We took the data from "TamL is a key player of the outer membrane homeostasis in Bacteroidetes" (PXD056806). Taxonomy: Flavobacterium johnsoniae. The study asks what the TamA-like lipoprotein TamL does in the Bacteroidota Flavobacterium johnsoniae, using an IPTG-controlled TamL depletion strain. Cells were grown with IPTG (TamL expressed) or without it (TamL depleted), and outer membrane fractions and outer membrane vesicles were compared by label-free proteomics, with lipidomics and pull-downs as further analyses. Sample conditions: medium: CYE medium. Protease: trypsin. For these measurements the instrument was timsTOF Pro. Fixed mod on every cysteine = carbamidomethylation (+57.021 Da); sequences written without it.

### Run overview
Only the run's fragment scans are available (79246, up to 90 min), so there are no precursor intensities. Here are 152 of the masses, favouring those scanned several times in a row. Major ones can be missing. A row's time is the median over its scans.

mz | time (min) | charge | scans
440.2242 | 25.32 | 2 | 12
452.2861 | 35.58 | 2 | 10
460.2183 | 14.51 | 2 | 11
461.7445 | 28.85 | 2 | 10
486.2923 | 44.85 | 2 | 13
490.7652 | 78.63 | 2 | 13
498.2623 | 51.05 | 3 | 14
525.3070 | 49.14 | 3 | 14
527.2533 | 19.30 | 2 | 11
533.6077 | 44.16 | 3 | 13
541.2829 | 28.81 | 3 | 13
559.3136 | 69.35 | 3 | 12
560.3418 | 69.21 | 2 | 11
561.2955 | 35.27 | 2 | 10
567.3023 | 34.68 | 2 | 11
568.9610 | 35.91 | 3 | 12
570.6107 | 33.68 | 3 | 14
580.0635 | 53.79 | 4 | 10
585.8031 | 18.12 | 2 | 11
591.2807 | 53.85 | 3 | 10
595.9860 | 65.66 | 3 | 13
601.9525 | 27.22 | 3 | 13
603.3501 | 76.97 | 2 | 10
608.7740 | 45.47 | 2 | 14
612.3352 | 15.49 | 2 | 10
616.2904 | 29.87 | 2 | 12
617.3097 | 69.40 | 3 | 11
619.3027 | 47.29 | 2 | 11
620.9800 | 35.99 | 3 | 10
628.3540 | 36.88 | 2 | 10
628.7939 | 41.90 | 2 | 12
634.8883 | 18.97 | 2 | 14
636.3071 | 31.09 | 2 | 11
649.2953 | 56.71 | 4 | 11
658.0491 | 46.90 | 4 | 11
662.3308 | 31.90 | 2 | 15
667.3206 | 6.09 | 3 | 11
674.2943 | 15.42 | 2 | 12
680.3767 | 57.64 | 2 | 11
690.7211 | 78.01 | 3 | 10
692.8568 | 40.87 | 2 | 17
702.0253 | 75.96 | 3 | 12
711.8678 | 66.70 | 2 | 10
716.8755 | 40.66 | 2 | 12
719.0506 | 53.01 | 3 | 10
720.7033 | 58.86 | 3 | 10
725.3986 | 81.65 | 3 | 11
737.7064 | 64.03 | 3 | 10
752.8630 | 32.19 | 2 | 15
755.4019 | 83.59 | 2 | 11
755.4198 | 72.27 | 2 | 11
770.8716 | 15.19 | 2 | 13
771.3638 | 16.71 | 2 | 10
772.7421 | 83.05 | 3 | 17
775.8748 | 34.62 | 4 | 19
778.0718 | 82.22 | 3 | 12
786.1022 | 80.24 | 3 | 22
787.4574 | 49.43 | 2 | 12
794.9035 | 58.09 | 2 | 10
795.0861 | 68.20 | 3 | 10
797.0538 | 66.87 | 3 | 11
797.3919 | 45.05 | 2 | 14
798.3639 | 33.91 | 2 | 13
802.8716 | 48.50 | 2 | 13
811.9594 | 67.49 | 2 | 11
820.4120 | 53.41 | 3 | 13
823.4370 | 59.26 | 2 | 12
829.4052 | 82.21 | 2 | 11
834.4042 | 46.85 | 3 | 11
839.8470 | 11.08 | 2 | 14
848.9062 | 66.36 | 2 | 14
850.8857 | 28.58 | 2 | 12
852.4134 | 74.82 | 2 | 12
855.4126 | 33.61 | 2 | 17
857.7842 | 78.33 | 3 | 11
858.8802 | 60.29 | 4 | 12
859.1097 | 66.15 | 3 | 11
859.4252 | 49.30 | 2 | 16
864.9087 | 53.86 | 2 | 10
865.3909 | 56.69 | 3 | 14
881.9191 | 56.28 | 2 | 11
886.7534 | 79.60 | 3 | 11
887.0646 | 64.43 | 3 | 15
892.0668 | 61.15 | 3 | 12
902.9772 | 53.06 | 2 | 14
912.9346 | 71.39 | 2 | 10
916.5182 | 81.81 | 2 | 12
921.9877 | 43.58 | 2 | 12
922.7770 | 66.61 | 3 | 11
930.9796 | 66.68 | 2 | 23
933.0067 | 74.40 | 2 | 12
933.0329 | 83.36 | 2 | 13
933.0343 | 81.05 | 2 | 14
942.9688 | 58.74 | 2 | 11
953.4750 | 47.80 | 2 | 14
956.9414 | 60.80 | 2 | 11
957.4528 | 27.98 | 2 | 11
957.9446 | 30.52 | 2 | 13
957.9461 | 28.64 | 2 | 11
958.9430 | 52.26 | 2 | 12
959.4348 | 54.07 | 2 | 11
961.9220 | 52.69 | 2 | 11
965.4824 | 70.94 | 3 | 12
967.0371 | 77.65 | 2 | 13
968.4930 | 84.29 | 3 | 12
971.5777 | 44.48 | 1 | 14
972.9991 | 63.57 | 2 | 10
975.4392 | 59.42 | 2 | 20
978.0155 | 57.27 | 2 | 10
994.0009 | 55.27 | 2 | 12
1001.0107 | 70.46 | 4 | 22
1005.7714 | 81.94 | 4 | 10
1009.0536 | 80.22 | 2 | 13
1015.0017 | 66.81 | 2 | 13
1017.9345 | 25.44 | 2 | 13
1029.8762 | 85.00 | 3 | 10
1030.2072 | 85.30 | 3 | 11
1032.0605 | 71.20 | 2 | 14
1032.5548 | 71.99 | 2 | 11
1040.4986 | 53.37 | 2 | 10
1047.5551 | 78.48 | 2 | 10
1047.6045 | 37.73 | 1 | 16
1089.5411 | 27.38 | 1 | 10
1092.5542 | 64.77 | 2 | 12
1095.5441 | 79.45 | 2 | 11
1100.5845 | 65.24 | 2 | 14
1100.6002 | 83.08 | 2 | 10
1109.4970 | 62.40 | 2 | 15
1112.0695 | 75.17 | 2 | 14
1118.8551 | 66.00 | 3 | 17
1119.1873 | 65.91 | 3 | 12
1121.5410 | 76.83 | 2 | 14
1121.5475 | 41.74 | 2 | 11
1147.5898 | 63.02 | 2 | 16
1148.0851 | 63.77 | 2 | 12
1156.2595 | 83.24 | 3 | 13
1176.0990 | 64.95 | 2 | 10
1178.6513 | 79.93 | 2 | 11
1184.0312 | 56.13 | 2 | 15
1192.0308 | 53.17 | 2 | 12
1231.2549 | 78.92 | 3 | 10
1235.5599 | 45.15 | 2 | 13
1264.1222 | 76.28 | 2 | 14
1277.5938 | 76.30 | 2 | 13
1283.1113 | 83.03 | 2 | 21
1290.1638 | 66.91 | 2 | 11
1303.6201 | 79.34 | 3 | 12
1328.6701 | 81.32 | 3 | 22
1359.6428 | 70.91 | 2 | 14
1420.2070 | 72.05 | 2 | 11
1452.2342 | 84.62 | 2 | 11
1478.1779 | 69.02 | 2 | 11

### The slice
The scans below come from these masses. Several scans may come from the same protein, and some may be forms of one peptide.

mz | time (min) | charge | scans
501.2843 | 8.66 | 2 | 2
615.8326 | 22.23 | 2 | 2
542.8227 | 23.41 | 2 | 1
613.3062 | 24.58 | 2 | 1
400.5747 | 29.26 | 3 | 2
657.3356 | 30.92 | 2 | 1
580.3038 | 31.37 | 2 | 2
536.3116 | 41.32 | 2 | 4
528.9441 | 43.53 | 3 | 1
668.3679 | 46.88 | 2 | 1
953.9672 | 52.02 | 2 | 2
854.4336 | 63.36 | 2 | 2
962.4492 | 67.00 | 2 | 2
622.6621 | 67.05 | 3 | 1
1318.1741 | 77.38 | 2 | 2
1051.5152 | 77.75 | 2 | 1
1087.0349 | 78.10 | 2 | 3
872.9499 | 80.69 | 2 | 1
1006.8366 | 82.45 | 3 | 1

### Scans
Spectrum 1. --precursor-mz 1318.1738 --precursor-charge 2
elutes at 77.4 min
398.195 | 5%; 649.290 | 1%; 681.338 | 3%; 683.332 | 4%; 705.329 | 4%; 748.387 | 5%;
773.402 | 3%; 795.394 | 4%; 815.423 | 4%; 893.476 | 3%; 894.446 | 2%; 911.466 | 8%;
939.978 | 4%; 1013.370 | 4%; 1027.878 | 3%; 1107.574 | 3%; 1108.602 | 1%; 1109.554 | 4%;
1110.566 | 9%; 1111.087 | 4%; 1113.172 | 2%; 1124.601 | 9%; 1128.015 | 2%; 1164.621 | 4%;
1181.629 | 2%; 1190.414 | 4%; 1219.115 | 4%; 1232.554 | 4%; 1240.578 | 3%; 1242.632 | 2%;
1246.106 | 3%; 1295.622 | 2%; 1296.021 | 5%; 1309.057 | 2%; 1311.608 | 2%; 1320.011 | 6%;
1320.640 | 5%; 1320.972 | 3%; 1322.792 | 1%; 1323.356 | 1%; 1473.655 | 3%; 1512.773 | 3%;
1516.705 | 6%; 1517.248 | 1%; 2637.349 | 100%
Candidate sequences:
1. SITNPDALVNVGTLMPTYTGSLSQR (fairly high)
Ions assigned:
* 748.387 = y7
* 795.394 = b8-17
* 893.476 = b9-18
* 894.446 = b9-17
* 911.466 = b9
* 1107.574 = b11-17
* 1109.554 = y10
* 1110.566 = y21(2+)
* 1124.601 = b11
* 1181.629 = b12
* 1240.578 = y11

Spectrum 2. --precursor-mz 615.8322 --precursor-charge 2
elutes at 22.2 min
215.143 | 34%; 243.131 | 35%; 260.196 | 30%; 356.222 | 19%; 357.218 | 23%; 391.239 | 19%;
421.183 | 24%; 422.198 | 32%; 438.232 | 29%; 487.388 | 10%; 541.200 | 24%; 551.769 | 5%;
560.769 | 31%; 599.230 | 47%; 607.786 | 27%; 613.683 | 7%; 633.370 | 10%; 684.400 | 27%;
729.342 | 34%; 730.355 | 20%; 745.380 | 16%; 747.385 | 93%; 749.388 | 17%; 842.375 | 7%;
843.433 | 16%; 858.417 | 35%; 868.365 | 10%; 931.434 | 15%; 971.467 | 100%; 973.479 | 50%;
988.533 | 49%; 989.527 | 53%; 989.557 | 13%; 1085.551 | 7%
Candidate sequences:
1. IEIQDEKDIK (fairly high)
Ions assigned:
* 215.143 = a2
* 243.131 = b2
* 260.196 = y2
* 356.222 = b3
* 357.218 = y3-18
* 438.232 = y7(2+)
* 730.355 = y6-17
* 747.385 = y6
* 858.417 = y7-17
* 971.467 = b8
* 988.533 = y8

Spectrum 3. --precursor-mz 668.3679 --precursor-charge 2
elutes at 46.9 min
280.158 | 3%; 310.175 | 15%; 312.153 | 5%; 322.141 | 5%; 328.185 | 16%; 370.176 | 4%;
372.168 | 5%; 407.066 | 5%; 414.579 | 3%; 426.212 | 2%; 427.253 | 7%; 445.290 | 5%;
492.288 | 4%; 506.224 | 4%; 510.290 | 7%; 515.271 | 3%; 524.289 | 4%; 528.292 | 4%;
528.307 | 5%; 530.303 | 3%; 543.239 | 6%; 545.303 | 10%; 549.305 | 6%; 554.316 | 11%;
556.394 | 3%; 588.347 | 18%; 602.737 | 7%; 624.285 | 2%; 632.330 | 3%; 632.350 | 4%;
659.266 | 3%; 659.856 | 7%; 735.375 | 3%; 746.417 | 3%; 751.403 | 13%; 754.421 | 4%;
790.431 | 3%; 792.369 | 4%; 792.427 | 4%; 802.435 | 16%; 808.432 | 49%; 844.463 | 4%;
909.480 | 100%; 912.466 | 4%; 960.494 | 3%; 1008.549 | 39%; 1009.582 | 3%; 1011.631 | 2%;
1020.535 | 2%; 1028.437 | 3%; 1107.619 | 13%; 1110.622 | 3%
Candidate sequences:
1. EVVVTGYQTIAR (high)
Ions assigned:
* 310.175 = b3-18
* 322.141 = internal TGY
* 328.185 = b3
* 427.253 = b4
* 510.290 = b5-18
* 528.307 = b5
* 545.303 = y10-18(2+)
* 554.316 = y10(2+)
* 588.347 = y5
* 659.856 = precursor-17(2+)
* 751.403 = y6
* 790.431 = y7-18
* 808.432 = y7
* 909.480 = y8
* 1008.549 = y9
* 1107.619 = y10

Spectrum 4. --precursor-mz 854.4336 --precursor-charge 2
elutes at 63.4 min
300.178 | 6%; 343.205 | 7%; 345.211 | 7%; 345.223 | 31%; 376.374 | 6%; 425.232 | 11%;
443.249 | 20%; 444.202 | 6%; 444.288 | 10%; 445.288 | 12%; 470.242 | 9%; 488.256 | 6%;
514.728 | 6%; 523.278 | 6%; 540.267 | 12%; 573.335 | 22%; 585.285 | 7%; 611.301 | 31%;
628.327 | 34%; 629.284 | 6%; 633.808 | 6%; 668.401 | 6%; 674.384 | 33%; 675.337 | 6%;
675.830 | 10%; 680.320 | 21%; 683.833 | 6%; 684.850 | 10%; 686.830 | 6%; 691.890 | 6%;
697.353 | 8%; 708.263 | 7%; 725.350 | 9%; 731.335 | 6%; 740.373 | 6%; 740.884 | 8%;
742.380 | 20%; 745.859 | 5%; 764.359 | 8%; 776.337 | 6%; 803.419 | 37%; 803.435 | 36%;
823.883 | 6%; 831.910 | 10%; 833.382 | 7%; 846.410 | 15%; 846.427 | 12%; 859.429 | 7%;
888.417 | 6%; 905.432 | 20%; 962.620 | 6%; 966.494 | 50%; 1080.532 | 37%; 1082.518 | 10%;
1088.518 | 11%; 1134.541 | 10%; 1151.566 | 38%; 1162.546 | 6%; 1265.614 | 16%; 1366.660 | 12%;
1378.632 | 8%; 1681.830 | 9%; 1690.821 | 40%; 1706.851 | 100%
Candidate sequences: no peptide assigned

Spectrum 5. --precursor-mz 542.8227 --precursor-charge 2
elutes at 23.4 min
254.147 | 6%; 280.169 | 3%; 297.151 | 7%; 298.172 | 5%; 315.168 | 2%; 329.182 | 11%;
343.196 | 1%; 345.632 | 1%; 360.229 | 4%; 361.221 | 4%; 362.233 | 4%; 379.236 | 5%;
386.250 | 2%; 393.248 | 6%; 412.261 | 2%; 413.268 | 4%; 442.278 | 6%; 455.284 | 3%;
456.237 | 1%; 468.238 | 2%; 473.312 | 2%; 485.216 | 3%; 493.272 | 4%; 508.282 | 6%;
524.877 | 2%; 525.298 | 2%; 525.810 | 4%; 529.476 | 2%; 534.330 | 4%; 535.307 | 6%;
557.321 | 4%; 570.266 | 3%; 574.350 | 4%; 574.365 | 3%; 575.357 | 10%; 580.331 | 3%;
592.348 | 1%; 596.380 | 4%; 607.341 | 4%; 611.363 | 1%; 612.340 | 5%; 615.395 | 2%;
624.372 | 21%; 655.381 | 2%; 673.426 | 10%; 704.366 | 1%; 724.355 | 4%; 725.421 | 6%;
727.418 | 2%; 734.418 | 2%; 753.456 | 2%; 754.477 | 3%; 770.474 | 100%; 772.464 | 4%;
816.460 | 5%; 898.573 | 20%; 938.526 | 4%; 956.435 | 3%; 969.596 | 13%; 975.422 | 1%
Candidate sequences:
1. DAKPVTINVK (high)
Ions assigned:
* 297.151 = b3-18
* 315.168 = b3
* 329.182 = internal TIN
* 343.196 = y3-17
* 360.229 = y3
* 473.312 = y4
* 493.272 = b5-18
* 557.321 = y5-17
* 574.350 = y5
* 612.340 = b6
* 624.372 = internal PVTINV
* 673.426 = y6
* 725.421 = b7
* 753.456 = y7-17
* 770.474 = y7
* 898.573 = y8
* 938.526 = b9
* 969.596 = y9

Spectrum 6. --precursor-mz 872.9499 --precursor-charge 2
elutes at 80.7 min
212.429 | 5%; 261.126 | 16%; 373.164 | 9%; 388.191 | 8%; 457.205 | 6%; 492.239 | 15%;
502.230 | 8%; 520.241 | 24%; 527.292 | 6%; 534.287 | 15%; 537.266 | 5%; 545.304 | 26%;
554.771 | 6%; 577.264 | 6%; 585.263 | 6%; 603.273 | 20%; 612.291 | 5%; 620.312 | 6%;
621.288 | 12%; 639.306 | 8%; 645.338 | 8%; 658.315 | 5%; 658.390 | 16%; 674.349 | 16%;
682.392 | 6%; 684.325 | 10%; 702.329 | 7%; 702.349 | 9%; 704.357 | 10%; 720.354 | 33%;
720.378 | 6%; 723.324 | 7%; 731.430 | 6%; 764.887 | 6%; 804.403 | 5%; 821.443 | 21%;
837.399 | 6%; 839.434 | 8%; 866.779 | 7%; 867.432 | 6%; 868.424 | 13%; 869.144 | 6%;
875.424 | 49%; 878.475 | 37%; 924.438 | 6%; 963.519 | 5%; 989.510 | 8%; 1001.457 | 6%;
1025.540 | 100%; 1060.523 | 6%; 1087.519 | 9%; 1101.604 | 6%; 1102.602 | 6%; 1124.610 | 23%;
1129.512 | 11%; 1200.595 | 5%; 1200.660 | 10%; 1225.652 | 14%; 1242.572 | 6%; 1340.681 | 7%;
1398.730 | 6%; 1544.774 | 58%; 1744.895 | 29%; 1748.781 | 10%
Candidate sequences:
1. TVFGDTVFGYLQEIR (high)
Ions assigned:
* 502.230 = b5-18
* 520.241 = b5
* 527.292 = y4-18
* 545.304 = y4
* 603.273 = b6-18
* 621.288 = b6
* 658.390 = y5
* 702.349 = b7-18
* 720.354 = b7
* 821.443 = y6
* 839.434 = a8
* 867.432 = b8
* 878.475 = y7
* 924.438 = b9
* 1025.540 = y8
* 1087.519 = b10
* 1124.610 = y9
* 1200.595 = b11
* 1225.652 = y10
* 1340.681 = y11
* 1544.774 = y13
* 1744.895 = precursor

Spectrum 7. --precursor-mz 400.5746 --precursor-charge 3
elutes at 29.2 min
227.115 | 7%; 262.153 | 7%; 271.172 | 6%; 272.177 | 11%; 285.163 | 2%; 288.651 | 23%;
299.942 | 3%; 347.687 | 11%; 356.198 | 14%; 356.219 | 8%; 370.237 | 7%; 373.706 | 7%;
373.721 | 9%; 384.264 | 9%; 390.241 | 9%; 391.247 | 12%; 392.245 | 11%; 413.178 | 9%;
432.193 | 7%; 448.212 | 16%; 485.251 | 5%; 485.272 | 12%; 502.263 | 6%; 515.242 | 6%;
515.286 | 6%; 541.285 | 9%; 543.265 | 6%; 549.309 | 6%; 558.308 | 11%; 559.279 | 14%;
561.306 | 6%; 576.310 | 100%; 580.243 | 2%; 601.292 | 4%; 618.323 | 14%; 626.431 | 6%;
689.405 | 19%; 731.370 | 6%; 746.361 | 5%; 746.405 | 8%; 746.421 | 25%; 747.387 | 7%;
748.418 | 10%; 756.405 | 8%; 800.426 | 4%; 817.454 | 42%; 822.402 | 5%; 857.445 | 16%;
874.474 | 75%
Candidate sequences:
1. VIIGAGIGESRK (high)
Ions assigned:
* 373.706 = y7(2+)
* 390.241 = y3
* 485.272 = y10-18(2+)
* 502.263 = y4-17
* 558.308 = y5-18
* 559.279 = y5-17
* 576.310 = y5
* 689.405 = y6
* 746.421 = y7
* 800.426 = y8-17
* 817.454 = y8
* 857.445 = y9-17
* 874.474 = y9

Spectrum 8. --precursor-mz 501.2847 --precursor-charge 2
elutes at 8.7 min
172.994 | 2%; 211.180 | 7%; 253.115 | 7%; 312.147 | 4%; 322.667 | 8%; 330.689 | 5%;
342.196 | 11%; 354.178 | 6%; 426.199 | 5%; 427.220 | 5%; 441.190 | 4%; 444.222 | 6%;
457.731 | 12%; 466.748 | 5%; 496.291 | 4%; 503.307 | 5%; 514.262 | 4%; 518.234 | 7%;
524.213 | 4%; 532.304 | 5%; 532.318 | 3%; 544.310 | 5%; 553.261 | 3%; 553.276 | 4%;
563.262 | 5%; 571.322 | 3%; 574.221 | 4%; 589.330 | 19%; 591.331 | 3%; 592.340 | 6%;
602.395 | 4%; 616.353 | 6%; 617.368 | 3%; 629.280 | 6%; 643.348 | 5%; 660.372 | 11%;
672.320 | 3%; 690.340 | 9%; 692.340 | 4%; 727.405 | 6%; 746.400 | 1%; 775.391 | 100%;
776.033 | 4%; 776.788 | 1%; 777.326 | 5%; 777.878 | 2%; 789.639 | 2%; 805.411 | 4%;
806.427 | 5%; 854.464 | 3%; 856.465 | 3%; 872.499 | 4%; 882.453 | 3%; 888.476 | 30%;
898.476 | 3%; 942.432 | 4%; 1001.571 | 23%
Candidate sequences:
1. IIDQGAGISK (low)
Ions assigned:
* 330.689 = y7(2+)
* 342.196 = b3
* 532.304 = y6
* 643.348 = y7-17
* 660.372 = y7
* 775.391 = y8
* 888.476 = y9

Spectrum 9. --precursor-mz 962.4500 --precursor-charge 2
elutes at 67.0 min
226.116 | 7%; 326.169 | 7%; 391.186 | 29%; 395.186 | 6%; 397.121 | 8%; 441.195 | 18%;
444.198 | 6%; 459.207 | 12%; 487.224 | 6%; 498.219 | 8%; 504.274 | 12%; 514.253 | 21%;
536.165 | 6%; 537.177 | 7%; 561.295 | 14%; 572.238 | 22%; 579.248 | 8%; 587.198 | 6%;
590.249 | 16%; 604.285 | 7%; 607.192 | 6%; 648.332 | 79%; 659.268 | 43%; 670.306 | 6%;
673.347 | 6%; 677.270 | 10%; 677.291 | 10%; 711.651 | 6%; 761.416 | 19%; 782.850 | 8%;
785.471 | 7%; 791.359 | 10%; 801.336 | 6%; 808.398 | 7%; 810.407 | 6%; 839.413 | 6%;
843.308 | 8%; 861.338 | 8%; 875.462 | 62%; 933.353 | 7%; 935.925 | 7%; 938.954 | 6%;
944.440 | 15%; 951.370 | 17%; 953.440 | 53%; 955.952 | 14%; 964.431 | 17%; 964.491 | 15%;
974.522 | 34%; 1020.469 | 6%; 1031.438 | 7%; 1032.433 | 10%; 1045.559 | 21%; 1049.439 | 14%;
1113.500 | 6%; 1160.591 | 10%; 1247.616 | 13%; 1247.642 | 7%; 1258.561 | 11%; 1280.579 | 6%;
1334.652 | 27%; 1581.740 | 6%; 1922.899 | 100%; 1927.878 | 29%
Candidate sequences:
1. ETIDMSSDAVNLSGITDR (high)
Ions assigned:
* 326.169 = b3-18
* 391.186 = y3
* 441.195 = b4-18
* 459.207 = b4
* 504.274 = y4
* 561.295 = y5
* 572.238 = b5-18
* 590.249 = b5
* 648.332 = y6
* 659.268 = b6-18
* 677.291 = b6
* 761.416 = y7
* 861.338 = b8-18
* 875.462 = y8
* 953.440 = precursor-18(2+)
* 974.522 = y9
* 1031.438 = b10-18
* 1045.559 = y10
* 1049.439 = b10
* 1160.591 = y11
* 1247.616 = y12
* 1258.561 = b12-18
* 1334.652 = y13

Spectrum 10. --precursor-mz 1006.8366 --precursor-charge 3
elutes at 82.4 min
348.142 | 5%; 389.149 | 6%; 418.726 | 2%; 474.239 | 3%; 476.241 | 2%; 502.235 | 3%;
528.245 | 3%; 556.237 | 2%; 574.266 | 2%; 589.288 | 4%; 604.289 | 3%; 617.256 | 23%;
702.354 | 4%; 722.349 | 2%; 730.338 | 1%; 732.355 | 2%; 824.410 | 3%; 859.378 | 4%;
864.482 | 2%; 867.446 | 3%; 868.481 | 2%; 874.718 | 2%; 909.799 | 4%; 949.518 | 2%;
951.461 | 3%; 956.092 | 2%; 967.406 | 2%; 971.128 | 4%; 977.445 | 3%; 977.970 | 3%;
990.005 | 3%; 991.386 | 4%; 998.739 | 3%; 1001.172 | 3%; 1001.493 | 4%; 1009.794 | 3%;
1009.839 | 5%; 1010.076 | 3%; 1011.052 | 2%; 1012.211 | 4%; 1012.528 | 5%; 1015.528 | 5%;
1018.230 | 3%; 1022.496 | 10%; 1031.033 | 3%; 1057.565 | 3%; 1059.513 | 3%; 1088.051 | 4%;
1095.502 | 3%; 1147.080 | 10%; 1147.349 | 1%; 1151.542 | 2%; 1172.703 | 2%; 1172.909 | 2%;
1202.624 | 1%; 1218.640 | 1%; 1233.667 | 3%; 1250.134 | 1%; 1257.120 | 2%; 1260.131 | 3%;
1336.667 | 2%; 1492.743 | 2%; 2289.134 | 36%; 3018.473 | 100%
Candidate sequences: unidentified

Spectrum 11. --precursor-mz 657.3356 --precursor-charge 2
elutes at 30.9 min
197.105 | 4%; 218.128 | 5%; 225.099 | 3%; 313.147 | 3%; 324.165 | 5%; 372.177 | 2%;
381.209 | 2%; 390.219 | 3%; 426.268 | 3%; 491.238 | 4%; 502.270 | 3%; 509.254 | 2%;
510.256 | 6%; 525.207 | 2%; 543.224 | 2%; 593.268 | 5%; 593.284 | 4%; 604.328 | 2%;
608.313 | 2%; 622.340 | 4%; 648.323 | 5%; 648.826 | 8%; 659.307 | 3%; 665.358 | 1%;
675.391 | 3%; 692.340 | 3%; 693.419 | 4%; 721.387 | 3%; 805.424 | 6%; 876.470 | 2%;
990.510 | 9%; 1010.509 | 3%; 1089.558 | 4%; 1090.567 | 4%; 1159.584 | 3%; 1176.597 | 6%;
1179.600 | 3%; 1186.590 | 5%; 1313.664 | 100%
Candidate sequences:
1. HSVNALVGTEMR (high)
Ions assigned:
* 197.105 = a2
* 225.099 = b2
* 324.165 = b3
* 491.238 = b5-18
* 509.254 = b5
* 593.268 = y5
* 604.328 = b6-18
* 622.340 = b6
* 648.323 = precursor-18(2+)
* 648.826 = precursor-17(2+)
* 692.340 = y6
* 721.387 = b7
* 805.424 = y7
* 876.470 = y8
* 990.510 = y9
* 1089.558 = y10
* 1090.567 = y10 13C
* 1159.584 = y11-17
* 1176.597 = y11
* 1313.664 = precursor

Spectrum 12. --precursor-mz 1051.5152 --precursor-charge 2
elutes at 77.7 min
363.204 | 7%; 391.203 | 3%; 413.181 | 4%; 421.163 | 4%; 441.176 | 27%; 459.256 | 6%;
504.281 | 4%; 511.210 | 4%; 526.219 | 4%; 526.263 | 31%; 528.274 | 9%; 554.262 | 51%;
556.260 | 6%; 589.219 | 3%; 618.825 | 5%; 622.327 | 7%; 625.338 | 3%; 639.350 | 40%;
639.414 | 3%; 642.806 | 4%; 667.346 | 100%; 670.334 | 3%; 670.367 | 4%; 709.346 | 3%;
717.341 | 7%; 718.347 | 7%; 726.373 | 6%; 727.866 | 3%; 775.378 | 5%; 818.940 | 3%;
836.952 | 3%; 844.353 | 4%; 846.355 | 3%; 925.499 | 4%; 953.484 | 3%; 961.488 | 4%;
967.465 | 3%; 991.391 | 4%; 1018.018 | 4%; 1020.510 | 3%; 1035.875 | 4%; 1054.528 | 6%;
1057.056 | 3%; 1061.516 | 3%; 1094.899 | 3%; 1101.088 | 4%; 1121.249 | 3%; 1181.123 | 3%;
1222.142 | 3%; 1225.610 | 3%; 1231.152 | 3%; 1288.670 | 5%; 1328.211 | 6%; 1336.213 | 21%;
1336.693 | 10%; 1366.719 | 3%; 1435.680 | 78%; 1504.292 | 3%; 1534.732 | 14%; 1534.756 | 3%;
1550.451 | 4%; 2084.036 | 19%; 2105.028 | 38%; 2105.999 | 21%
Candidate sequences:
1. IGGYYIPNYTSFTSYLSR (medium)
Ions assigned:
* 363.204 = a4
* 391.203 = b4
* 441.176 = internal GGYY
* 526.263 = a5
* 554.262 = b5
* 625.338 = y5
* 639.350 = a6
* 667.346 = b6
* 709.346 = y6-17
* 718.347 = y12(2+)
* 726.373 = y6
* 1061.516 = y9
* 1435.680 = y12

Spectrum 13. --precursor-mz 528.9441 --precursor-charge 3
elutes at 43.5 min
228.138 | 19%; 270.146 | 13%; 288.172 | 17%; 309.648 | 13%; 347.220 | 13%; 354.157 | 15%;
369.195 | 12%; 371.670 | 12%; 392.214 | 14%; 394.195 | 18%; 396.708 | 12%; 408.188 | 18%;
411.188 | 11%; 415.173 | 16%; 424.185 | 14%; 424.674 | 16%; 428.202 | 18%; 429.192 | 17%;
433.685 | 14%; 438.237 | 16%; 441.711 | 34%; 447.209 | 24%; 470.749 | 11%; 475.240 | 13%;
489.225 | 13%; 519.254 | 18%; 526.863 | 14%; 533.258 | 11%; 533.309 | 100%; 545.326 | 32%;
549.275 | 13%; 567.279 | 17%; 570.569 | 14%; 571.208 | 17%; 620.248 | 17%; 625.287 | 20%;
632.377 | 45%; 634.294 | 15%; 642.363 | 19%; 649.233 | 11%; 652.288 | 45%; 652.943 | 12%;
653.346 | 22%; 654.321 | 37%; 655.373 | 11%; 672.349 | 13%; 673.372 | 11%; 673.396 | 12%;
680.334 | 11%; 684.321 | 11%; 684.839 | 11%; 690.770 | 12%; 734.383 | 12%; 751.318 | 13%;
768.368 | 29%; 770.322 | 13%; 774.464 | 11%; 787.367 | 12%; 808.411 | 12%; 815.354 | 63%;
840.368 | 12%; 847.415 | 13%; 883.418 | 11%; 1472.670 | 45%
Candidate sequences:
1. TNHTISNNAVWSIK (fairly high)
Ions assigned:
* 441.711 = b8(2+)
* 533.309 = y4
* 549.275 = b5-18
* 567.279 = b5
* 632.377 = y5
* 654.321 = b6
* 768.368 = b7

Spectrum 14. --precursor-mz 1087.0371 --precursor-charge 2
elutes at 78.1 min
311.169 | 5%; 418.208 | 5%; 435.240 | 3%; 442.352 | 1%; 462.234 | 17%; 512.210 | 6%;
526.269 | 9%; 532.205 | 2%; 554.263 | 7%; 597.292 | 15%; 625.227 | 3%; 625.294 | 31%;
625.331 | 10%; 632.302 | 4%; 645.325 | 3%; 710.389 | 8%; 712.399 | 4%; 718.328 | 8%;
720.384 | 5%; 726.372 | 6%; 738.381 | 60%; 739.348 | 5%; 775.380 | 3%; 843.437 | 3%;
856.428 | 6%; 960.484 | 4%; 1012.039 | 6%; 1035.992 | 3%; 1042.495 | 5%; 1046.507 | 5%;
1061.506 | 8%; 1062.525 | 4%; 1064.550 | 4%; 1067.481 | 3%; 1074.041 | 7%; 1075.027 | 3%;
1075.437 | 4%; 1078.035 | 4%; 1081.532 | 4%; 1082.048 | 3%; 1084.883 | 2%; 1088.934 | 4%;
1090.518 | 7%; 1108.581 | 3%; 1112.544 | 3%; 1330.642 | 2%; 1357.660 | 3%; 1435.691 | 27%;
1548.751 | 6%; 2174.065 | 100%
Candidate sequences:
1. AIGGYYIPNYTSFTSYLSR (fairly high)
Ions assigned:
* 462.234 = b5
* 625.294 = b6
* 625.331 = y5
* 710.389 = a7
* 720.384 = b7-18
* 726.372 = y6
* 738.381 = b7
* 856.428 = y14(2+)
* 960.484 = y8
* 1042.495 = y18-18(2+)
* 1061.506 = y9
* 1078.035 = precursor-18(2+)
* 1112.544 = b10
* 1435.691 = y12
* 1548.751 = b14

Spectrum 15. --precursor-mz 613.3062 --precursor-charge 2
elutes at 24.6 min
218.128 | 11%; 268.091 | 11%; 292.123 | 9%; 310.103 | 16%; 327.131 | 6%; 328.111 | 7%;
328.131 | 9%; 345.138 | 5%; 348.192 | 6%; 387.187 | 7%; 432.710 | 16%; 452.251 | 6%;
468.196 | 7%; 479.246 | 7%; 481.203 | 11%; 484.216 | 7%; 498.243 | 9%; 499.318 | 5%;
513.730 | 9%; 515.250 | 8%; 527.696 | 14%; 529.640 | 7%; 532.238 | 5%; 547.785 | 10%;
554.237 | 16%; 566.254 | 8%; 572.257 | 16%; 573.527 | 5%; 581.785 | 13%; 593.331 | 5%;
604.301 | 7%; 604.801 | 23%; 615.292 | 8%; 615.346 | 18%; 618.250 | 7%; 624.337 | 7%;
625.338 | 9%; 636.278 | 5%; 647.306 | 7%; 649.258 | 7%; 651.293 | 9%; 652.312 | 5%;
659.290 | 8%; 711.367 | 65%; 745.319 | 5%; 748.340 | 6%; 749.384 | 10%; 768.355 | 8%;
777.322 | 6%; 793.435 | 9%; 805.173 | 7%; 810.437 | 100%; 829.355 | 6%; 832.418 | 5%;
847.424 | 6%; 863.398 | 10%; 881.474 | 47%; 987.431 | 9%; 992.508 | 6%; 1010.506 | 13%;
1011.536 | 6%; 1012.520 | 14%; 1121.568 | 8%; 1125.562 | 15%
Candidate sequences:
1. NTEAVSYINSK (high)
Ions assigned:
* 327.131 = b3-18
* 328.111 = b3-17
* 345.138 = b3
* 348.192 = y3
* 387.187 = internal EAVS
* 515.250 = b5
* 604.301 = precursor-18(2+)
* 604.801 = precursor-17(2+)
* 624.337 = y5
* 711.367 = y6
* 810.437 = y7
* 881.474 = y8
* 992.508 = y9-18
* 1010.506 = y9

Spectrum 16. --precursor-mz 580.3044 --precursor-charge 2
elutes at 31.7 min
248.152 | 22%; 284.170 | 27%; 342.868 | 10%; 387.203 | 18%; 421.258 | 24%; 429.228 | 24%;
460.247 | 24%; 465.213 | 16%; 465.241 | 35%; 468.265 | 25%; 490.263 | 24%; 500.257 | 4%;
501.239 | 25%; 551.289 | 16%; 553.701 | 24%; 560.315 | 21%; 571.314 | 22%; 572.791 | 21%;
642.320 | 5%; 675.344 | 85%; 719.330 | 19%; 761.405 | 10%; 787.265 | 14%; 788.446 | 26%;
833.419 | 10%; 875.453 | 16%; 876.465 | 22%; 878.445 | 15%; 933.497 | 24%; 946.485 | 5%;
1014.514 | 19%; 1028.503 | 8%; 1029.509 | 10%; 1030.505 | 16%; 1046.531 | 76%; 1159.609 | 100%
Candidate sequences:
1. LNGSIDLYHK (fairly high)
Ions assigned:
* 284.170 = y2
* 429.228 = y7-18(2+)
* 560.315 = y4
* 571.314 = precursor-18(2+)
* 675.344 = y5
* 788.446 = y6
* 875.453 = y7
* 1028.503 = y9-18
* 1029.509 = y9-17
* 1046.531 = y9
* 1159.609 = precursor

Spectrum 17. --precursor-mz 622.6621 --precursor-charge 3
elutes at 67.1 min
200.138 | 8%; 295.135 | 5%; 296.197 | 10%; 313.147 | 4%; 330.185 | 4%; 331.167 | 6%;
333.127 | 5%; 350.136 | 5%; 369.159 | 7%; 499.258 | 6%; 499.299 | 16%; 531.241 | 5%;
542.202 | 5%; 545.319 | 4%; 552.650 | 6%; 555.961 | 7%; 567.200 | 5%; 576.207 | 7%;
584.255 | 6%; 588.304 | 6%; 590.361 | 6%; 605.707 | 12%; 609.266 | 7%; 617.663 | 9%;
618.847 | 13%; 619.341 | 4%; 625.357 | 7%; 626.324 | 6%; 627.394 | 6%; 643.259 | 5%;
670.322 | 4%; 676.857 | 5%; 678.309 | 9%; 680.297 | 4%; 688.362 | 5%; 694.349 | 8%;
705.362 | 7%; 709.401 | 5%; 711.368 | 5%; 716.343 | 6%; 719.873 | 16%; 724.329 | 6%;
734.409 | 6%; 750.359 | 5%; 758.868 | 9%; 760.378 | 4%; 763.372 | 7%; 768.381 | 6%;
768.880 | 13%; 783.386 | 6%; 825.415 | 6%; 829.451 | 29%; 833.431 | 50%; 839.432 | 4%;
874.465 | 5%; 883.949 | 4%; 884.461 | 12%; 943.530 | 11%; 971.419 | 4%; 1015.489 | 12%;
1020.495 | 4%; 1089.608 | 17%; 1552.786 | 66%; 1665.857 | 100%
Candidate sequences:
1. VTINSDFFISDKPNLR (high)
Ions assigned:
* 296.197 = b3-18
* 350.136 = internal SDF
* 499.299 = y4
* 555.961 = y14(3+)
* 618.847 = y10(2+)
* 627.394 = y5
* 711.368 = y12-17(2+)
* 719.873 = y12(2+)
* 768.381 = y13-17(2+)
* 829.451 = y7
* 833.431 = y14(2+)
* 883.949 = y15(2+)
* 1020.495 = b9-17
* 1089.608 = y9
* 1552.786 = y13
* 1665.857 = y14

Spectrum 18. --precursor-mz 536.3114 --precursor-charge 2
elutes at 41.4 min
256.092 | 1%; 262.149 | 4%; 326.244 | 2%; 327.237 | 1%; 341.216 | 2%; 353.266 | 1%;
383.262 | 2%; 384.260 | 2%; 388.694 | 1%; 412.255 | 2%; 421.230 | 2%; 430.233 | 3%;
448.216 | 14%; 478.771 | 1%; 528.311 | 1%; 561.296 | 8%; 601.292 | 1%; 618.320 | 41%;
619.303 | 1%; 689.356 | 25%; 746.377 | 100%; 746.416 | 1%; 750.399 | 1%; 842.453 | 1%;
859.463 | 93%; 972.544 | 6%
Relative to scan 7, the neutral mass is about 128.09 Da lighter. Moved by the same mass: that scan's y3 to 262.149 (y2 here), y5 to 448.216 (y4 here), y7 to 618.320 (y6 here), y8 to 689.356 (y7 here), y9 to 746.377 (y8 here).
Candidate sequences:
1. VIIGAGIGESR (high)
Ions assigned:
* 262.149 = y2
* 326.244 = b3
* 383.262 = b4
* 421.230 = y9-18(2+)
* 430.233 = y9(2+)
* 448.216 = y4
* 561.296 = y5
* 601.292 = y6-17
* 618.320 = y6
* 689.356 = y7
* 746.377 = y8
* 859.463 = y9
* 972.544 = y10

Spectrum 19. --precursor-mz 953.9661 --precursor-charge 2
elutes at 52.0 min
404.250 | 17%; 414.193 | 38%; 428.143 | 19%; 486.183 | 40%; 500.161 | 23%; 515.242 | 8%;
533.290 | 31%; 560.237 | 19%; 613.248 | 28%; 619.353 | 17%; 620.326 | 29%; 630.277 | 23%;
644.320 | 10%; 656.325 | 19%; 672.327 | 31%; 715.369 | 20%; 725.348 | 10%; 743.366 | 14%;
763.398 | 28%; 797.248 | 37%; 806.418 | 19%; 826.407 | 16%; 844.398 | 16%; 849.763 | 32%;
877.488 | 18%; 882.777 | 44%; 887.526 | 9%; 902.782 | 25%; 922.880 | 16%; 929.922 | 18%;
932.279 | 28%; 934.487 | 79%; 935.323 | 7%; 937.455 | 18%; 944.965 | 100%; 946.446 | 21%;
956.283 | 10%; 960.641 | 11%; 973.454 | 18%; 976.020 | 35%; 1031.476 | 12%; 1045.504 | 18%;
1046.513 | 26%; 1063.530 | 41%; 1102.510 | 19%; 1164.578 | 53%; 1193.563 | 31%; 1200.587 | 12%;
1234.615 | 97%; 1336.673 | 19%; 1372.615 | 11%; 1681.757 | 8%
Candidate sequences:
1. ILDDNTATEGAVSSQ(+0.98)LSGK (high)
Ions assigned:
* 404.250 = y4
* 533.290 = y5
* 620.326 = y6
* 672.327 = b6
* 715.369 = a7
* 725.348 = b7-18
* 743.366 = b7
* 806.418 = y8
* 826.407 = b8-18
* 844.398 = b8
* 934.487 = y10
* 944.965 = precursor-18(2+)
* 973.454 = b9
* 1045.504 = y11-18
* 1046.513 = y11-17
* 1063.530 = y11
* 1164.578 = y12
* 1200.587 = b12
* 1336.673 = y14

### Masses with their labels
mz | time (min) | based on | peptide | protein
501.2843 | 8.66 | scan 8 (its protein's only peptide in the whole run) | IIDQGAGISK (uncertain) | histidine kinase (A5FCY4), if the peptide is right (rests on one peptide)
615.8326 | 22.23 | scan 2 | IEIQDEKDIK | Transcriptional regulator, AraC family (A0A1M5MRK7)
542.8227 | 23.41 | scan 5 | DAKPVTINVK | SusC-like TonB-dependent receptor (A5FDB2)
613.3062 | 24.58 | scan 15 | NTEAVSYINSK | histidine kinase (A5FC73)
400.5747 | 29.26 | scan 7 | VIIGAGIGESRK | Long-chain fatty acid transport protein (A5FK27)
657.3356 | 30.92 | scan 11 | HSVNALVGTEMR | SusC-like TonB-dependent receptor (A5FDB2)
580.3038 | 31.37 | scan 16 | LNGSIDLYHK | SusC-like TonB-dependent receptor (A5FDB2)
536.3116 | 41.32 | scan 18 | VIIGAGIGESR | Long-chain fatty acid transport protein (A5FK27)
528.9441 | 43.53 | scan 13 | TNHTISNNAVWSIK | histidine kinase (A5FC73)
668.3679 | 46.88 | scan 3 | EVVVTGYQTIAR | SusC-like TonB-dependent receptor (A5FDB2)
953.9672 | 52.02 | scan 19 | ILDDNTATEGAVSSQ(+0.98)LSGK | Long-chain fatty acid transport protein (A5FK27)
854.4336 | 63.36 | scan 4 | not assigned | -
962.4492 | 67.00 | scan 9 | ETIDMSSDAVNLSGITDR | SusC-like TonB-dependent receptor (A5FDB2)
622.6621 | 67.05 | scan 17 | VTINSDFFISDKPNLR | SusC-like TonB-dependent receptor (A5FDB2)
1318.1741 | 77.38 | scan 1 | SITNPDALVNVGTLMPTYTGSLSQR | SusC-like TonB-dependent receptor (A5FDB2)
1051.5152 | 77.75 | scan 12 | IGGYYIPNYTSFTSYLSR (uncertain) | Long-chain fatty acid transport protein (A5FK27), if the peptide is right
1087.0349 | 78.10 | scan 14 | AIGGYYIPNYTSFTSYLSR | Long-chain fatty acid transport protein (A5FK27)
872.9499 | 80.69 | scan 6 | TVFGDTVFGYLQEIR | Transcriptional regulator, AraC family (A0A1M5MRK7)
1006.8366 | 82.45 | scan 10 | not assigned | -

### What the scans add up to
- Scans 1, 3, 5, 9, 11, 16 and 17: 7 peptides of SusC-like TonB-dependent receptor (Fjoh_3802, A5FDB2). These scans cover residues 77-86, 209-220, 343-358, 691-702, 893-902, 1032-1056 and 1079-1096 of its 1211 residues.
- Scans 2 and 6: 2 peptides of Transcriptional regulator, AraC family (SAMN05444388_104269, A0A1M5MRK7). These scans cover residues 27-36 and 267-281 of its 330 residues.
- Scans 7, 14, 18 and 19: 4 peptides of Long-chain fatty acid transport protein (Fjoh_1412, A5FK27). These scans cover residues 127-145, 264-275 and 309-327 of its 409 residues. Scan 12 may belong here too.
- Scans 13 and 15: 2 peptides of histidine kinase (Fjoh_4193, A5FC73). These scans cover residues 158-171 and 420-430 of its 1400 residues.